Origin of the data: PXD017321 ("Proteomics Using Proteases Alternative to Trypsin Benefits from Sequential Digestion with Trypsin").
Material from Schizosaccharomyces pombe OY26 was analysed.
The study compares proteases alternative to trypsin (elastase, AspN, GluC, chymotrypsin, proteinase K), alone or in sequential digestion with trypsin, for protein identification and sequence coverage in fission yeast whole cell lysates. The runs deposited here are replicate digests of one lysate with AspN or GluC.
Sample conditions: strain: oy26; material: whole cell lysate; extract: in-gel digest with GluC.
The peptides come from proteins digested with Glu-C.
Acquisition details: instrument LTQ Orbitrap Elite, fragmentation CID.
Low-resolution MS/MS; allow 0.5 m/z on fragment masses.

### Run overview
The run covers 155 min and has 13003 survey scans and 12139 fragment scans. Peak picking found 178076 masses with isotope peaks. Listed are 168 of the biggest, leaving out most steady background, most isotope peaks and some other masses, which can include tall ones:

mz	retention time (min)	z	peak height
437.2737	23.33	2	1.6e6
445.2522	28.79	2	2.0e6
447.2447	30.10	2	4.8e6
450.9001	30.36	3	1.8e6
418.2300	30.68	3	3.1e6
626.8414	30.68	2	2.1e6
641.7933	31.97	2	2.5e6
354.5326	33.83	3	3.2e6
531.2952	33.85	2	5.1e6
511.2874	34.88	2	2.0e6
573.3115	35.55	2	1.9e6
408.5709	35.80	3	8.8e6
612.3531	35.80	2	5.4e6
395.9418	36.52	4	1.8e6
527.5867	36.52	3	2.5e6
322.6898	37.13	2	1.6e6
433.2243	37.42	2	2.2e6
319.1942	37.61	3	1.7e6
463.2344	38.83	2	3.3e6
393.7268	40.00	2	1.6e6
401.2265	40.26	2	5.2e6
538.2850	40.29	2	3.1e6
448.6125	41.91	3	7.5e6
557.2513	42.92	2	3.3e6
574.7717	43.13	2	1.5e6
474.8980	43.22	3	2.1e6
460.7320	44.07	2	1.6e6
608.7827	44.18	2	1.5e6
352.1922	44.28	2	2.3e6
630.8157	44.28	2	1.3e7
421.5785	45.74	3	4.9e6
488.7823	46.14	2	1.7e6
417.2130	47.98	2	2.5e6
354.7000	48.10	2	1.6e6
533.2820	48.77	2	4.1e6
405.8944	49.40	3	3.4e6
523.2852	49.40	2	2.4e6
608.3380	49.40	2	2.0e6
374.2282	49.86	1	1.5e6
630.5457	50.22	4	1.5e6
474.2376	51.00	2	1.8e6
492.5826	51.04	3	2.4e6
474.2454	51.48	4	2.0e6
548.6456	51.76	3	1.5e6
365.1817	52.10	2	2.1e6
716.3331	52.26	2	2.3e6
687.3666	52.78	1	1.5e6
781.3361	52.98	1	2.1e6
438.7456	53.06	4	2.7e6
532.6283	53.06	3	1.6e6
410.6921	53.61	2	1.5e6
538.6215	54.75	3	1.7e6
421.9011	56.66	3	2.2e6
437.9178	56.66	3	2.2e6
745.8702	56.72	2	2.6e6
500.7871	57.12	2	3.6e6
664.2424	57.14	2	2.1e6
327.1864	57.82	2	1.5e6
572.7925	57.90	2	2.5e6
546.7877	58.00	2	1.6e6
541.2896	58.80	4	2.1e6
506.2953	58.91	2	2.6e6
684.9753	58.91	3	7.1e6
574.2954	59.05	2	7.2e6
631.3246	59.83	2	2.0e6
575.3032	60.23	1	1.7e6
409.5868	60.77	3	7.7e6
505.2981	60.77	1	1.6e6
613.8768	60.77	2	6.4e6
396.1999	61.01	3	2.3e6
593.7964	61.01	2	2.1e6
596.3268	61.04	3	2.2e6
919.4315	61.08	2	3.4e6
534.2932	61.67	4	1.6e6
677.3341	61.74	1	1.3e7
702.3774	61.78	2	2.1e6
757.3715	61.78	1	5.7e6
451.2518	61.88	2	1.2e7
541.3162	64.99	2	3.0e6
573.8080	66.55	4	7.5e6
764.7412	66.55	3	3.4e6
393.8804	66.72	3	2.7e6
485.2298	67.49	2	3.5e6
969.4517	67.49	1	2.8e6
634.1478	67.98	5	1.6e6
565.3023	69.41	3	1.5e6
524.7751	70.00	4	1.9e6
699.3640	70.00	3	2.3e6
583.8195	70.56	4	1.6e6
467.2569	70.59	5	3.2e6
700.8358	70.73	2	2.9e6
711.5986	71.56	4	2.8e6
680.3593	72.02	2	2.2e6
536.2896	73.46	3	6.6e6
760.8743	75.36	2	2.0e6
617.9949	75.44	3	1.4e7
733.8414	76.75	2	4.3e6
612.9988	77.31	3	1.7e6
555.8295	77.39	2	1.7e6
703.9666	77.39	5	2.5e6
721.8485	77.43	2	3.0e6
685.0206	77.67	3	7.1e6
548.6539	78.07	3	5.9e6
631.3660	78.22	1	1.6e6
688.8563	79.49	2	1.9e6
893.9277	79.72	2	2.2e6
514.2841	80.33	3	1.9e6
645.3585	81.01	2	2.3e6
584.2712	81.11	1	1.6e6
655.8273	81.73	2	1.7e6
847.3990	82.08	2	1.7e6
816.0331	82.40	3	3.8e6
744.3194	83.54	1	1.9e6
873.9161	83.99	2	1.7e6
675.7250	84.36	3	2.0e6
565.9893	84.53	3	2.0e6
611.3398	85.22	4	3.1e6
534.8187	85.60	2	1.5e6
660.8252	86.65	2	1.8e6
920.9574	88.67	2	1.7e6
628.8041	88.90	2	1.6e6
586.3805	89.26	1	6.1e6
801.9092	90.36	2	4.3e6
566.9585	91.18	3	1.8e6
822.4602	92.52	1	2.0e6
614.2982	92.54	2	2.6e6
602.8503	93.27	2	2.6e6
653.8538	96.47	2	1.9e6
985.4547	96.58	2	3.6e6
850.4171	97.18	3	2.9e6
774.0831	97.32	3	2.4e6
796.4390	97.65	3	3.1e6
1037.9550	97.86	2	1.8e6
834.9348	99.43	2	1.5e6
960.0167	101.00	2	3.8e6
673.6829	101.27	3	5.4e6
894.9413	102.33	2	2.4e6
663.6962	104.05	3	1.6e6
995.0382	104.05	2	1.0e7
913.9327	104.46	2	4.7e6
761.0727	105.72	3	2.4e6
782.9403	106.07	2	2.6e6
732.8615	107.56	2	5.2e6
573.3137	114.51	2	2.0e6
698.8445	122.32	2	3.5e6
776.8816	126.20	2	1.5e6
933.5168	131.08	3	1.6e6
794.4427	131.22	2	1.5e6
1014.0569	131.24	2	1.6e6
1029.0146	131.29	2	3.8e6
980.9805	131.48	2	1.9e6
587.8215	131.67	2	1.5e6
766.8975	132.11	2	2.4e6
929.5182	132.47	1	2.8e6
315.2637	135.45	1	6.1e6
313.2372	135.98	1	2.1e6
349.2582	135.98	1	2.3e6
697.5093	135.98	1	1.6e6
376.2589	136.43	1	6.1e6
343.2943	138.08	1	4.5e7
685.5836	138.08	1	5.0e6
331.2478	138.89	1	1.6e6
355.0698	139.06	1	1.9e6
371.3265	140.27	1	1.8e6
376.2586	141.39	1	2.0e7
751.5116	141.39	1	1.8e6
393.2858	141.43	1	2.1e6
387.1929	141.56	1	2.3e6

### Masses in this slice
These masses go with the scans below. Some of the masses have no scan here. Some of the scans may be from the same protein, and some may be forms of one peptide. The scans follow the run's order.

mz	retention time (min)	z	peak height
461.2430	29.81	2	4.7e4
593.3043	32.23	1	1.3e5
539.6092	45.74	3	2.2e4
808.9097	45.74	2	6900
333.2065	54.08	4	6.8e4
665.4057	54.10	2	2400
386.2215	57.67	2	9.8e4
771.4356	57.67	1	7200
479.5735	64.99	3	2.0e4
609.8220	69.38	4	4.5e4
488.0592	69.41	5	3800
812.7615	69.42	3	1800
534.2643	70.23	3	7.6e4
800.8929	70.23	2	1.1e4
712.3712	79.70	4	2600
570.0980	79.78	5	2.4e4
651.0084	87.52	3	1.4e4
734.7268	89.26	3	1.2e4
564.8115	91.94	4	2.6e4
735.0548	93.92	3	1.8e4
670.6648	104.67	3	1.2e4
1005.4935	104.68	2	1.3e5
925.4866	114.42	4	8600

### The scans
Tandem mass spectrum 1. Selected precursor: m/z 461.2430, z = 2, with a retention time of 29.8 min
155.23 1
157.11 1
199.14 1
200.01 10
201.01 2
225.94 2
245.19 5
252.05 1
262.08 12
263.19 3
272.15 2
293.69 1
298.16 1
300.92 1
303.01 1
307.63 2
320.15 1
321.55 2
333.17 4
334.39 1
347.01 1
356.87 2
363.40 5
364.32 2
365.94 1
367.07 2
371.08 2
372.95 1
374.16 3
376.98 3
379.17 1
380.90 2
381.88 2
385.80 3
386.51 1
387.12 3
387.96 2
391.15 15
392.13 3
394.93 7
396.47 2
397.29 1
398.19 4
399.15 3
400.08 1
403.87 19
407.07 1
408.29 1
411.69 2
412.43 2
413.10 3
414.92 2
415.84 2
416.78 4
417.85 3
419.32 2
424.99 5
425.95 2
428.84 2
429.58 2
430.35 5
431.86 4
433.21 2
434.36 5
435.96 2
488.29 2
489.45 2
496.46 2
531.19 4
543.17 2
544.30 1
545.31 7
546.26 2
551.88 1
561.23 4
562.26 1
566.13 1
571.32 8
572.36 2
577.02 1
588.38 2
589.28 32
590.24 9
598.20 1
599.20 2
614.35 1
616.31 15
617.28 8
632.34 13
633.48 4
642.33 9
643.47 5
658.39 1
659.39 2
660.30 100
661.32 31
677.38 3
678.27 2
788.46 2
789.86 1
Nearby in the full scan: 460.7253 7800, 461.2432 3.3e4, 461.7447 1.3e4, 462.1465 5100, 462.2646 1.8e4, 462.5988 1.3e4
Peak assignments: 262.08 (y2 +KD); 333.17 (y3 +A); 531.19 (y5 +PT); 391.15 (b3 +RYA); 589.28 (b5 +PT); 660.30 (b6 +A); 788.46 (b7 +K); 374.16 (b3-NH3); 571.32 (b5-H2O); 642.33 (b6-H2O); 561.23 (a5); 632.34 (a6); 392.13 (b3 13C); 572.36 (b5-H2O 13C); 590.24 (b5 13C); 661.32 (b6 13C)
ID: RYAPTAKD
Assignment confidence: near certain
Protein: Probable succinate dehydrogenase [ubiquinone] flavoprotein subunit, mitochondrial (sdh1, Q9UTJ7)

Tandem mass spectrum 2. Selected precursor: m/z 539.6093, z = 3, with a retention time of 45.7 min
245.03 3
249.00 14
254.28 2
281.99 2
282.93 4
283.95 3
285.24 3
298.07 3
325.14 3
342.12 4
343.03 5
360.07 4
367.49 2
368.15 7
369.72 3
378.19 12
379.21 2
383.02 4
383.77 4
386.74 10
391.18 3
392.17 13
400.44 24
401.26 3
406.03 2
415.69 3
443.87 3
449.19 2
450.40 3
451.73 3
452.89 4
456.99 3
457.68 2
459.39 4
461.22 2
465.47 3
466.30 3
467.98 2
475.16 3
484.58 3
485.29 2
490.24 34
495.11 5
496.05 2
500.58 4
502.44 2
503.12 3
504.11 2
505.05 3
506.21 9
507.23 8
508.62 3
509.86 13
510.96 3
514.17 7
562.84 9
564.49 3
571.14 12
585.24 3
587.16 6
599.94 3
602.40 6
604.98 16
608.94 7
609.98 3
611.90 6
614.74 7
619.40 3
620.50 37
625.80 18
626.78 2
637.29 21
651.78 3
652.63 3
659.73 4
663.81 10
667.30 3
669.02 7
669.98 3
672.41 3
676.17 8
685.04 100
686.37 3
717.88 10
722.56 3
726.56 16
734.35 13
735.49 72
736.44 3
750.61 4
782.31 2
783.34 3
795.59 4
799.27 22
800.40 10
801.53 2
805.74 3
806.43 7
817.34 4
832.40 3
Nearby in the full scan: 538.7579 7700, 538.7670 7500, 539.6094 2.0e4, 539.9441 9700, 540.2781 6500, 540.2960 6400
Peak assignments: 249.00 (y2 +TE); 378.19 (y3 +E); 817.34 (y7); 506.21 (b10^2); 571.14 (b11^2 +E); 620.50 (b12^2 +V); 685.04 (b13^2 +E); 735.49 (b14^2 +T); 726.56 (b14-H2O^2); 379.21 (y3 13C)
ID: KSKGVSNVPNEVETE
Assignment confidence: near certain
Protein: Ribosome biogenesis protein erb1 (erb1, O74399)

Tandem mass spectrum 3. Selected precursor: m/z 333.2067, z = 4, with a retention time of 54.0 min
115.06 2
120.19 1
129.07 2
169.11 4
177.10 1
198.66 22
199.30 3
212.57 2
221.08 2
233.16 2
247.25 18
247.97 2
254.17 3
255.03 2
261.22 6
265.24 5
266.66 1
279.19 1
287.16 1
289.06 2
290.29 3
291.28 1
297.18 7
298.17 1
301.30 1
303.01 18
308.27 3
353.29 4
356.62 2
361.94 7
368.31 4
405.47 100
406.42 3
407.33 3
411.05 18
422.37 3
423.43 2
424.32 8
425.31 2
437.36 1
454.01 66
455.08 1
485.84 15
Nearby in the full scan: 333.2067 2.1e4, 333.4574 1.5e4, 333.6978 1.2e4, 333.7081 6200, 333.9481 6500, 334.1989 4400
Peak assignments: 405.47 (y6^2); 454.01 (y7^2 +P); 303.01 (y7^3); 411.05 (y10^3 +KPV); 424.32 (b4); 261.22 (b5^2 +P); 425.31 (b4 13C)
ID: VKPVPPFKRVY
Assignment confidence: near certain
Protein: Probable succinate dehydrogenase [ubiquinone] flavoprotein subunit, mitochondrial (sdh1, Q9UTJ7)

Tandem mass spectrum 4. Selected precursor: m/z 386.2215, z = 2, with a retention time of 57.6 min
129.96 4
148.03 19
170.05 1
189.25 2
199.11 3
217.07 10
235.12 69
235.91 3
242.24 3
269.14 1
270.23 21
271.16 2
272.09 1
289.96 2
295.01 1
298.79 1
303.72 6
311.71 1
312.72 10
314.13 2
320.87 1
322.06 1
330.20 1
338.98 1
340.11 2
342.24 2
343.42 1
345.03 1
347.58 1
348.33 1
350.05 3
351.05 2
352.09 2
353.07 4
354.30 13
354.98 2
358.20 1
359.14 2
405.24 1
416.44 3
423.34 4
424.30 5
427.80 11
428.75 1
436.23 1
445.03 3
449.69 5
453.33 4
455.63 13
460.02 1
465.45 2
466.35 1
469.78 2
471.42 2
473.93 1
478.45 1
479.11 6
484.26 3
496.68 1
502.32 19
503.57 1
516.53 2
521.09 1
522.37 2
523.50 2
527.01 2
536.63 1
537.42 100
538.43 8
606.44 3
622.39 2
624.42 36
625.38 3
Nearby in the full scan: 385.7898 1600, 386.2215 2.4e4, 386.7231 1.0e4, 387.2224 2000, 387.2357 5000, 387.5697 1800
Peak assignments: 148.03 (y1 +E); 235.12 (y2 +S); 502.32 (y5 +PGI); 270.23 (b2 +RL); 424.30 (b4 +PG); 537.42 (b5 +I); 624.42 (b6 +S); 312.72 (b6^2); 217.07 (y2-H2O); 484.26 (y5-H2O); 606.44 (b6-H2O); 242.24 (a2); 538.43 (b5 13C); 625.38 (b6 13C)
ID: RLPGISE
Assignment confidence: near certain
Protein: Probable succinate dehydrogenase [ubiquinone] flavoprotein subunit, mitochondrial (sdh1, Q9UTJ7)

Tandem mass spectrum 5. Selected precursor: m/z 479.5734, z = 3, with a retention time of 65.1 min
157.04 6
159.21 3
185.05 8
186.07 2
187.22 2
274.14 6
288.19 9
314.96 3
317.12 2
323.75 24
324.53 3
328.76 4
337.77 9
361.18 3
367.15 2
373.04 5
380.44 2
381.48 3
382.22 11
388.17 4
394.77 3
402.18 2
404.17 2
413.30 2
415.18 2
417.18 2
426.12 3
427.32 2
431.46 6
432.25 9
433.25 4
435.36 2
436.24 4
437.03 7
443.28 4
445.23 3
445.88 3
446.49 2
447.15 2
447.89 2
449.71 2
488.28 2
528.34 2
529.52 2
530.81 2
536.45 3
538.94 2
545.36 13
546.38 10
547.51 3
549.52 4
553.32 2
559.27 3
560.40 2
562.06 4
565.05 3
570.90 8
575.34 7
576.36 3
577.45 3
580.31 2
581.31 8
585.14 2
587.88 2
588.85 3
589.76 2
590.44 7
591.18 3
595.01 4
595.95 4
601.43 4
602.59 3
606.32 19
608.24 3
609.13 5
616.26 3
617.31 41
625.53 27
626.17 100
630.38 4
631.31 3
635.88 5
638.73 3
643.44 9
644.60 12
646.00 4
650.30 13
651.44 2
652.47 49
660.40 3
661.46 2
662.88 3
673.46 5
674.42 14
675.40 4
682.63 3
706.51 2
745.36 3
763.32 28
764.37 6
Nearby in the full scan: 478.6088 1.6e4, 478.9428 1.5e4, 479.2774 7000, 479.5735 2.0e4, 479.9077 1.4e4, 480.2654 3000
Peak assignments: 650.30 (y5); 763.32 (y6 +I); 382.22 (y6^2); 626.17 (y10^2); 187.22 (b2 +SV); 575.34 (b5 +KYP); 288.19 (b5^2); 674.42 (b6 +V); 337.77 (b6^2); 570.90 (b10^2); 652.47 (b11^2 +Y); 643.44 (b11-H2O^2); 576.36 (b5 13C); 651.44 (y5 13C); 764.37 (y6 13C)
ID: SVKYPVIDHTYD
Assignment confidence: near certain
Protein: Probable succinate dehydrogenase [ubiquinone] flavoprotein subunit, mitochondrial (sdh1, Q9UTJ7)

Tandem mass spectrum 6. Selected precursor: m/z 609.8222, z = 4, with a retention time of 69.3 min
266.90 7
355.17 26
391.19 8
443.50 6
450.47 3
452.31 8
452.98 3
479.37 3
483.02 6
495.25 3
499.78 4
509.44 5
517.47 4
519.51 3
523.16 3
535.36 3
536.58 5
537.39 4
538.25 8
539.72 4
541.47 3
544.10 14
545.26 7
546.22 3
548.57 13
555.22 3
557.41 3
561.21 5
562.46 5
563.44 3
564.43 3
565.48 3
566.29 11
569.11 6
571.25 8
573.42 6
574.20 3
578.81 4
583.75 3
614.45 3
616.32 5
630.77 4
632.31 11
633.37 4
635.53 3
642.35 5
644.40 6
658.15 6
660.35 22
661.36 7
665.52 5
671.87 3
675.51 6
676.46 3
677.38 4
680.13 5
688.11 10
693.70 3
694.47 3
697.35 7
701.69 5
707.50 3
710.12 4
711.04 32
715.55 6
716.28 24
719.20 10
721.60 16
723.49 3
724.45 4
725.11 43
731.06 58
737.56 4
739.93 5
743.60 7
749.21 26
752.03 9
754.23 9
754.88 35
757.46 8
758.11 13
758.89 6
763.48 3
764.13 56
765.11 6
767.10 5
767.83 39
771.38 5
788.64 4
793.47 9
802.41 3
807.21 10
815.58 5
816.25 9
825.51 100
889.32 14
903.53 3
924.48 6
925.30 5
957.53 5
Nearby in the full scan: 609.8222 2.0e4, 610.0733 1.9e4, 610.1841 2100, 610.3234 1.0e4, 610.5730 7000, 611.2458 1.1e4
Peak assignments: 793.47 (y7); 711.04 (y13^2); 767.83 (y14^2 +L); 889.32 (y16^2 +KD); 391.19 (b3 +RYA); 660.35 (b6 +PTA); 903.53 (b8 +KD); 731.06 (b20^3); 571.25 (b5-H2O); 632.31 (y11^2 or a6); 764.13 (b21^3 or b14-H2O^2); 661.36 (b6 13C)
ID: RYAPTAKDLASRDVVSRAMTVE
Assignment confidence: near certain
Protein: Probable succinate dehydrogenase [ubiquinone] flavoprotein subunit, mitochondrial (sdh1, Q9UTJ7)

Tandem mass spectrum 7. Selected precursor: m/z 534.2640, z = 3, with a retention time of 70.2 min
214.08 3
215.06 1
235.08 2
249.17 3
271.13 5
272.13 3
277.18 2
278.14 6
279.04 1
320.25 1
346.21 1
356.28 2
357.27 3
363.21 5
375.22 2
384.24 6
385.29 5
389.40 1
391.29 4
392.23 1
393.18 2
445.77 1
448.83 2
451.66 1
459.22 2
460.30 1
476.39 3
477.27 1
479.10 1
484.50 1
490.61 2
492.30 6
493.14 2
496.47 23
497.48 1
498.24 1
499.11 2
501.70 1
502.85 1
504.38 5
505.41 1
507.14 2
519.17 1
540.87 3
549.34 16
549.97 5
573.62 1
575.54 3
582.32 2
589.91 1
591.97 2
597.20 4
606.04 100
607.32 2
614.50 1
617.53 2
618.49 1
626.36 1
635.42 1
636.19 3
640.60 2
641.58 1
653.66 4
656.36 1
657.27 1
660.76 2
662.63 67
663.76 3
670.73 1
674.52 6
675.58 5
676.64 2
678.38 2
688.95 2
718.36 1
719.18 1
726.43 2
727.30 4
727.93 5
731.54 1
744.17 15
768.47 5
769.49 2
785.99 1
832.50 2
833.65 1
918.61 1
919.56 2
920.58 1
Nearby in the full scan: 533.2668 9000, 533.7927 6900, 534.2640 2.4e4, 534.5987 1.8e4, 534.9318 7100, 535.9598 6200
Peak assignments: 768.47 (y6); 492.30 (y8^2 +SK); 549.34 (y9^2 +N); 606.04 (y10^2 +L); 662.63 (y11^2 +L); 744.17 (y12^2 +Y); 496.47 (y12^3); 278.14 (b3 +GGY); 391.29 (b4 +L); 504.38 (b5 +L); 392.23 (b4 13C); 505.41 (b5 13C); 769.49 (y6 13C)
ID: GGYLLNSKGERFME
Assignment confidence: near certain
Protein: Probable succinate dehydrogenase [ubiquinone] flavoprotein subunit, mitochondrial (sdh1, Q9UTJ7)

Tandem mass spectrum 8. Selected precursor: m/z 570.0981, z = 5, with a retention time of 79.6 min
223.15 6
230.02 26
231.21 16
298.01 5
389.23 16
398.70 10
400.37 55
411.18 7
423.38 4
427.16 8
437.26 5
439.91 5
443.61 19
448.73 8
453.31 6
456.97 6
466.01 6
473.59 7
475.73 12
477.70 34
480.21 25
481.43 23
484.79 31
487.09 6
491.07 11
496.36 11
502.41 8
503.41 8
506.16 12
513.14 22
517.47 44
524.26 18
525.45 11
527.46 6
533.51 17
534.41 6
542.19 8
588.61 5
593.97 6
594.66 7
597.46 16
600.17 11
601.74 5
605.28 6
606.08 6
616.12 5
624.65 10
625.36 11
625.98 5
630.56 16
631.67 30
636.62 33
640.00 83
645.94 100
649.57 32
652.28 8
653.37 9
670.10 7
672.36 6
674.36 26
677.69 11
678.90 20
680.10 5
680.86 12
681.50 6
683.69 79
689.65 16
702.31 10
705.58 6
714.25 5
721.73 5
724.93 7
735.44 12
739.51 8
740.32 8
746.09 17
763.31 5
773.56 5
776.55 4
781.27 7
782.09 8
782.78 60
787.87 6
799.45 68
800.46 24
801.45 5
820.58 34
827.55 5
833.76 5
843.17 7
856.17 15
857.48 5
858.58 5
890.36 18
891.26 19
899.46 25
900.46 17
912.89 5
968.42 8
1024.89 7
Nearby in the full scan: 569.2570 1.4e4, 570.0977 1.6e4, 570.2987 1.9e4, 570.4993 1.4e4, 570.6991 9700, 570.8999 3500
Peak assignments: 389.23 (y3 +LKE); 502.41 (y4 +I); 702.31 (y6 +AE); 799.45 (y7 +P); 400.37 (y7^2); 746.09 (y13^2); 827.55 (y14^2 +Y); 427.16 (b5); 524.26 (b6 +P); 653.37 (b7 +E); 517.47 (b10^2 +KDH); 597.46 (b11^2 +C[+57.0215]); 678.90 (b12^2 +Y); 735.44 (b13^2 +L); 533.51 (b14^3 +Q); 856.17 (b15^2 +L); 899.46 (b16^2 +S); 645.94 (b17^3 +H); 782.78 (b21^3); 625.36 (y11^2 or a7); 683.69 (b18^3 or y17-H2O^3); 689.65 (y12^2 or y17^3); 800.46 (y7 13C)
ID: GRGVGPEKDHC[+57.0215]YLQLSHLPAEILKE
Assignment confidence: near certain
Protein: Probable succinate dehydrogenase [ubiquinone] flavoprotein subunit, mitochondrial (sdh1, Q9UTJ7)

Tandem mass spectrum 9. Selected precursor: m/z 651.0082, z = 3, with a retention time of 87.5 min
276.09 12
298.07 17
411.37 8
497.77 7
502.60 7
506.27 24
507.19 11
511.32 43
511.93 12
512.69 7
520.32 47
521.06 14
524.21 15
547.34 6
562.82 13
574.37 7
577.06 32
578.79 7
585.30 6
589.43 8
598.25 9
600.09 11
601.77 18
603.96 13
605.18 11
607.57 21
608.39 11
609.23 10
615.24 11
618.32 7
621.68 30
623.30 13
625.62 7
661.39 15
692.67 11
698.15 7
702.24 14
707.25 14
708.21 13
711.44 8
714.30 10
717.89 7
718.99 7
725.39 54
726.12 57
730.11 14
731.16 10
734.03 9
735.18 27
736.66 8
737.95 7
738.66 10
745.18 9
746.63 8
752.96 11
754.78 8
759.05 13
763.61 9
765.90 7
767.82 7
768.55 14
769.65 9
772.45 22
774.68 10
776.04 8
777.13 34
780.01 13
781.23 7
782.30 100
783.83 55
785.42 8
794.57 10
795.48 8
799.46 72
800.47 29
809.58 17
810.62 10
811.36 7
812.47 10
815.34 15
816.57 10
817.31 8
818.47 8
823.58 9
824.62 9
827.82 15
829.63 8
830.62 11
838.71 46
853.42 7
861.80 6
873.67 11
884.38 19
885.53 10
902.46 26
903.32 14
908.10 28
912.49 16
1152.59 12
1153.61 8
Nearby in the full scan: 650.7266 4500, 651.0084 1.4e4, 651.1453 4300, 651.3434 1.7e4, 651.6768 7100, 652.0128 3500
Peak assignments: 276.09 (y2 +KE); 799.46 (y7); 912.49 (y8 +L); 497.77 (y13^3); 298.07 (b2 +HC[+57.0215]); 574.37 (b4 +YL); 815.34 (b6 +QL); 520.32 (b8^2 +SH); 1152.59 (b9 +L); 577.06 (b9^2); 725.39 (b12^2 +PAE); 782.30 (b13^2 +I); 838.71 (b14^2 +L); 884.38 (b7-H2O); 511.32 (b8-H2O^2); 702.24 (b5 or y6); 902.46 (b7 or b15^2); 800.47 (y7 13C); 885.53 (b7-H2O 13C); 1153.61 (b9 13C)
ID: HC[+57.0215]YLQLSHLPAEILKE
Assignment confidence: near certain
Protein: Probable succinate dehydrogenase [ubiquinone] flavoprotein subunit, mitochondrial (sdh1, Q9UTJ7)

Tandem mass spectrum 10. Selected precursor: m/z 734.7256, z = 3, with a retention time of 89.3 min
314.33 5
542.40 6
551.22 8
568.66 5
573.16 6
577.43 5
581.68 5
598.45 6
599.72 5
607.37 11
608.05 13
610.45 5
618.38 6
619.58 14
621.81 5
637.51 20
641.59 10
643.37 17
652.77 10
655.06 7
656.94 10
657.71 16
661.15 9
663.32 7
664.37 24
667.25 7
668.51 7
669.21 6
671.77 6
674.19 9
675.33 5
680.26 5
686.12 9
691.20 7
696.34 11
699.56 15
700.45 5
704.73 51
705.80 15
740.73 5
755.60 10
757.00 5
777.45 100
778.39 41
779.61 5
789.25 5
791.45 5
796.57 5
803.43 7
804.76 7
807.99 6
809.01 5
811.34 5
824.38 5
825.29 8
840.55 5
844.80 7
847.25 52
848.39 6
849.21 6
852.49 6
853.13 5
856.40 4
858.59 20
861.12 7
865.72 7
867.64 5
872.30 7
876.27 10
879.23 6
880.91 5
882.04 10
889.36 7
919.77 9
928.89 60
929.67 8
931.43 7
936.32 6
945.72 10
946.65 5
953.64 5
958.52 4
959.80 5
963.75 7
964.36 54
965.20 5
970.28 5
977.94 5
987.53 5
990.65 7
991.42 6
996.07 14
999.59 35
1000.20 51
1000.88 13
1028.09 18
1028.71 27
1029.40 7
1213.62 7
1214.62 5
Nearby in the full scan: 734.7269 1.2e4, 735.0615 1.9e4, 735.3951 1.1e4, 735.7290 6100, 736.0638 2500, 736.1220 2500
Peak assignments: 680.26 (y7); 777.45 (y8 +P); 876.27 (y9 +V); 314.33 (b3 +VLT); 542.40 (b5 +ID); 1213.62 (b11); 607.37 (b11^2); 847.25 (b16^2); 928.89 (b17^2 +Y); 619.58 (b17^3); 964.36 (b18^2 +A); 999.59 (b19^2 +A); 1028.09 (b20^2 +G); 919.77 (b17-H2O^2); 643.37 (a6 or b18^3); 778.39 (y8 13C); 1214.62 (b11 13C)
ID: VLTIDENGKDKIVPGLYAAGE
Assignment confidence: near certain
Protein: Probable succinate dehydrogenase [ubiquinone] flavoprotein subunit, mitochondrial (sdh1, Q9UTJ7)

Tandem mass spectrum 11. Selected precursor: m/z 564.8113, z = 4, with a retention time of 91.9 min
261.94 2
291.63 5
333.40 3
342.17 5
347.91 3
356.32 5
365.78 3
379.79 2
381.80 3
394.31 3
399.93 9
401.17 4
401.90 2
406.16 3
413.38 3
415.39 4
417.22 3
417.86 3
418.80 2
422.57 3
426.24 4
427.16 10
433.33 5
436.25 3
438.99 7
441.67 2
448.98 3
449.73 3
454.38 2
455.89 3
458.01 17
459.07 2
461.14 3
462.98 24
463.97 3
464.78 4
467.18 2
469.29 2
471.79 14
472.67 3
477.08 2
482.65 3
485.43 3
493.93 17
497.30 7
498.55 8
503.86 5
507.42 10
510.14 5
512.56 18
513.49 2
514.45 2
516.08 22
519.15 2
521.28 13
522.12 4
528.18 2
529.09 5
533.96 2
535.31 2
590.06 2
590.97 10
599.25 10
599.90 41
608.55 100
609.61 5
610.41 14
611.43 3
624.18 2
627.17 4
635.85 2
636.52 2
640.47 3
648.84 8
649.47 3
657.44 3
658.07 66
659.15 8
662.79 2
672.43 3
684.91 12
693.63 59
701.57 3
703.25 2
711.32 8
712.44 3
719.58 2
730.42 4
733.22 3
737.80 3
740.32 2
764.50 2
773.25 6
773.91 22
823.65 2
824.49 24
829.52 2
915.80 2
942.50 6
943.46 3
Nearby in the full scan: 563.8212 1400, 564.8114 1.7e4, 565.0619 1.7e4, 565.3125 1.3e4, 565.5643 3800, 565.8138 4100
Peak assignments: 730.42 (y6); 493.93 (y9^2 +ANA); 608.55 (y11^2 +QT); 658.07 (y12^2 +V); 693.63 (y13^2 +A); 516.08 (y14^3 +C[+57.0215]); 497.30 (b4); 610.41 (b5 +L); 711.32 (b6 +T); 942.50 (b8 +C[+57.0215]A); 471.79 (b8^2); 521.28 (b9^2 +V); 599.25 (y11-H2O^2); 611.43 (b5 13C); 943.46 (b8 13C)
ID: LRNLLTC[+57.0215]AVQTANAALNRKE
Assignment confidence: near certain
Protein: Probable succinate dehydrogenase [ubiquinone] flavoprotein subunit, mitochondrial (sdh1, Q9UTJ7)

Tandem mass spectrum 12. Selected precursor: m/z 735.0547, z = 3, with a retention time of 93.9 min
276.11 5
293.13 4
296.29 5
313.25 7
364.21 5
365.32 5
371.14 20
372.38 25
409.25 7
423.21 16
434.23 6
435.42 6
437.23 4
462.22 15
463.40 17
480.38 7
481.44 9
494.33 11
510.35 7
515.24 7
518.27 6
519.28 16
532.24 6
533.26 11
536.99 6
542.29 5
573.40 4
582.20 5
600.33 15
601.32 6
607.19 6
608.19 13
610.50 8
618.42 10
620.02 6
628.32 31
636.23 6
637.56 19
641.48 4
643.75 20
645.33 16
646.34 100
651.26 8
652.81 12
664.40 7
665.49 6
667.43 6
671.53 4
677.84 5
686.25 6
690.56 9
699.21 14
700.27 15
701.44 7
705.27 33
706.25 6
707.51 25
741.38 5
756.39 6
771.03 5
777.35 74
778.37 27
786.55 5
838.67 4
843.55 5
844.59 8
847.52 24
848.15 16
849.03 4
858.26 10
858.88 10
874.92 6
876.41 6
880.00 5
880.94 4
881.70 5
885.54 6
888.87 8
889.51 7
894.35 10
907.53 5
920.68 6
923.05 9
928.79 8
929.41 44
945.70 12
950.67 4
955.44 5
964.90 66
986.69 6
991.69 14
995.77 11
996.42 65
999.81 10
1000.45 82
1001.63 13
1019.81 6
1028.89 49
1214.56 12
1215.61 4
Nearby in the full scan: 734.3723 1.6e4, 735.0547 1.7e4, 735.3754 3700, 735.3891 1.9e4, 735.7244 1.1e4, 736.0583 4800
Relative to scan 10, this peptide measures about 0.99 Da heavier. The peaks in common include that scan's b5, b16^2, y8 and y9.
Peak assignments: 276.11 (y3 +AGE); 510.35 (y5 +YA); 777.35 (y8 +PGL); 876.41 (y9 +V); 888.87 (y17^2); 945.70 (y18^2 +I); 996.42 (y19^2 +T); 542.29 (b5); 843.55 (b8 +EN[+0.9840]G); 1214.56 (b11 +KDK); 847.52 (b16^2); 929.41 (b17^2 +Y); 964.90 (b18^2 +A); 1000.45 (b19^2 +A); 1028.89 (b20^2 +G); 409.25 (b4-H2O); 778.37 (y8 13C); 1215.61 (b11 13C)
ID: VLTIDEN[+0.9840]GKDKIVPGLYAAGE
Assignment confidence: very likely
Protein: Probable succinate dehydrogenase [ubiquinone] flavoprotein subunit, mitochondrial (sdh1, Q9UTJ7)

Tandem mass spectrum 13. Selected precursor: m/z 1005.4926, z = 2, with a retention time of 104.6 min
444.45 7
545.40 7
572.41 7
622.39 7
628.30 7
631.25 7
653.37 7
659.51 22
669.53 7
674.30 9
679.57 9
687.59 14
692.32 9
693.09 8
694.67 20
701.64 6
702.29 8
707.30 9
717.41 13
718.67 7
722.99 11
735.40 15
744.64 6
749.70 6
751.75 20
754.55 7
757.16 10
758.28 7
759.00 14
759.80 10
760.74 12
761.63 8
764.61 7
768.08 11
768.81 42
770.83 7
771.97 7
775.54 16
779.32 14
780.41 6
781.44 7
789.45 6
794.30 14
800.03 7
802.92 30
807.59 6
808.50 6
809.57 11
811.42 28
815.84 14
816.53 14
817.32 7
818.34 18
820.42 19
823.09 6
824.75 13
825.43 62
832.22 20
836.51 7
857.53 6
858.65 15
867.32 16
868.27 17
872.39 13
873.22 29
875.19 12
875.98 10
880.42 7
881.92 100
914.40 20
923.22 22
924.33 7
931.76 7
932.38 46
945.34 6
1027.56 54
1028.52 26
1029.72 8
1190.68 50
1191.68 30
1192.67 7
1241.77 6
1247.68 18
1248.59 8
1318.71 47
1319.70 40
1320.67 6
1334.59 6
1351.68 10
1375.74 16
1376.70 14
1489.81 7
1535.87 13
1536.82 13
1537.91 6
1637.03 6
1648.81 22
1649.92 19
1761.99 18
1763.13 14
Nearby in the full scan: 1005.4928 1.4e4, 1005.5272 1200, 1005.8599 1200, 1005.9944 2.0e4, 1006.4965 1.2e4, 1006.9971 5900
Peak assignments: 692.32 (y6); 820.42 (y8 +GA); 1351.68 (y13); 659.51 (b5); 857.53 (b7 +PT); 914.40 (b8 +G); 1027.56 (b9 +I); 1190.68 (b10 +Y); 1247.68 (b11 +G); 1318.71 (b12 +A); 1375.74 (b13 +G); 1535.87 (b14 +C[+57.0215]); 768.81 (b14^2); 1648.81 (b15 +L); 1761.99 (b16 +I); 674.30 (y6-H2O); 809.57 (y15-H2O^2); 932.38 (y17^2 or b17^2); 1028.52 (b9 13C); 1191.68 (b10 13C); 1248.59 (b11 13C); 1319.70 (b12 13C); 1376.70 (b13 13C); 1536.82 (b14 13C); 1649.92 (b15 13C); 1763.13 (b16 13C)
ID: FVQFHPTGIYGAGC[+57.0215]LITE
Assignment confidence: near certain
Protein: Probable succinate dehydrogenase [ubiquinone] flavoprotein subunit, mitochondrial (sdh1, Q9UTJ7)

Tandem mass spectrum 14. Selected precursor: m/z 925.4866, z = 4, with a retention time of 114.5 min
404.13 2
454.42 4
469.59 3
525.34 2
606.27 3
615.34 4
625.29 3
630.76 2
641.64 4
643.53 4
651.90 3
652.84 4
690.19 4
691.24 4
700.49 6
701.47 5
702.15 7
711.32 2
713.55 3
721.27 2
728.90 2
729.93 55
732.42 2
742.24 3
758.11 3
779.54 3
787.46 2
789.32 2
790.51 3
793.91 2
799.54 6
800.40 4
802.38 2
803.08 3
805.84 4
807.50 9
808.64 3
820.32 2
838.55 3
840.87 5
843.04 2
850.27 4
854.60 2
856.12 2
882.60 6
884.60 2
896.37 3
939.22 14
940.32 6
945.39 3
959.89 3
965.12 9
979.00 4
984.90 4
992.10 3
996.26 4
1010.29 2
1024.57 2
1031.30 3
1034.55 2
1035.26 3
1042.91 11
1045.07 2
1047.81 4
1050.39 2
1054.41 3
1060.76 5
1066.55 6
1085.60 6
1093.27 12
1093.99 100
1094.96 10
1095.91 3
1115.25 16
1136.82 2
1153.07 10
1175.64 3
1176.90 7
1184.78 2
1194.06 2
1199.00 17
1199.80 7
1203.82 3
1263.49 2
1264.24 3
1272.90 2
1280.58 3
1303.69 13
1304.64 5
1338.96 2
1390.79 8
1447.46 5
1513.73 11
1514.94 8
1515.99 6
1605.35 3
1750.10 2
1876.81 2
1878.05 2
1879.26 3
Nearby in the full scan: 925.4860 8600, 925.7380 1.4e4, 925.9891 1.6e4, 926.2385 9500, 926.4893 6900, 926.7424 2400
Peak assignments: 807.50 (y7); 1034.55 (y10 +GGI); 1876.81 (y17); 939.22 (y17^2); 1045.07 (y19^2 +VL); 1093.99 (y20^2 +P); 1199.00 (y22^2 +PI); 1115.25 (y31^3); 1153.07 (y32^3 +I); 945.39 (b10); 1303.69 (b13 +TKE); 1513.73 (b15 +PI); 1060.76 (b21^2); 965.12 (b28^3); 808.64 (y7 13C); 1304.64 (b13 13C)
ID: TAAIFAGVDVTKEPIPVLPTVHYNMGGIPTRFTGE
Assignment confidence: very likely
Protein: Probable succinate dehydrogenase [ubiquinone] flavoprotein subunit, mitochondrial (sdh1, Q9UTJ7)

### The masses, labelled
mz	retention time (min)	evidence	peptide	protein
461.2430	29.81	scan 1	RYAPTAKD	sdh1
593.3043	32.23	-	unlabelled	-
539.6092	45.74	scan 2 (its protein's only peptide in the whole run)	KSKGVSNVPNEVETE	erb1 (rests on one peptide)
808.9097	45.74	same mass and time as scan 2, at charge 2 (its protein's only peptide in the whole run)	KSKGVSNVPNEVETE	erb1 (rests on one peptide)
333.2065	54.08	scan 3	VKPVPPFKRVY	sdh1
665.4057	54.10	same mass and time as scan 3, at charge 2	VKPVPPFKRVY	sdh1
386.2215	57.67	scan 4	RLPGISE	sdh1
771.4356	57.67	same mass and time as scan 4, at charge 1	RLPGISE	sdh1
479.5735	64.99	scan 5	SVKYPVIDHTYD	sdh1
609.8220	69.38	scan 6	RYAPTAKDLASRDVVSRAMTVE	sdh1
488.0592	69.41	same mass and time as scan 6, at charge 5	RYAPTAKDLASRDVVSRAMTVE	sdh1
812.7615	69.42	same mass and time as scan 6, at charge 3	RYAPTAKDLASRDVVSRAMTVE	sdh1
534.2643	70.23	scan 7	GGYLLNSKGERFME	sdh1
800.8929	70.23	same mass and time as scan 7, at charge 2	GGYLLNSKGERFME	sdh1
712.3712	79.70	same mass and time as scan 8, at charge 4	GRGVGPEKDHC[+57.0215]YLQLSHLPAEILKE	sdh1
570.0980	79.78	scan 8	GRGVGPEKDHC[+57.0215]YLQLSHLPAEILKE	sdh1
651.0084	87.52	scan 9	HC[+57.0215]YLQLSHLPAEILKE	sdh1
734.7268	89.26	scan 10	VLTIDENGKDKIVPGLYAAGE	sdh1
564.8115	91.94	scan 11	LRNLLTC[+57.0215]AVQTANAALNRKE	sdh1
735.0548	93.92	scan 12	VLTIDEN[+0.9840]GKDKIVPGLYAAGE	sdh1
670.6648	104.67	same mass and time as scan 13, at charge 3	FVQFHPTGIYGAGC[+57.0215]LITE	sdh1
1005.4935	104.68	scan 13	FVQFHPTGIYGAGC[+57.0215]LITE	sdh1
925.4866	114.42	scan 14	TAAIFAGVDVTKEPIPVLPTVHYNMGGIPTRFTGE	sdh1

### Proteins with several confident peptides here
- Scans 1, 3, 4, 5, 6, 7, 8, 9, 10, 11, 12, 13 and 14: 12 peptides of Probable succinate dehydrogenase [ubiquinone] flavoprotein subunit, mitochondrial (sdh1, Q9UTJ7). These scans cover residues 45-56, 285-302, 308-343, 347-434, 562-581 and 631-641 of its 641 residues.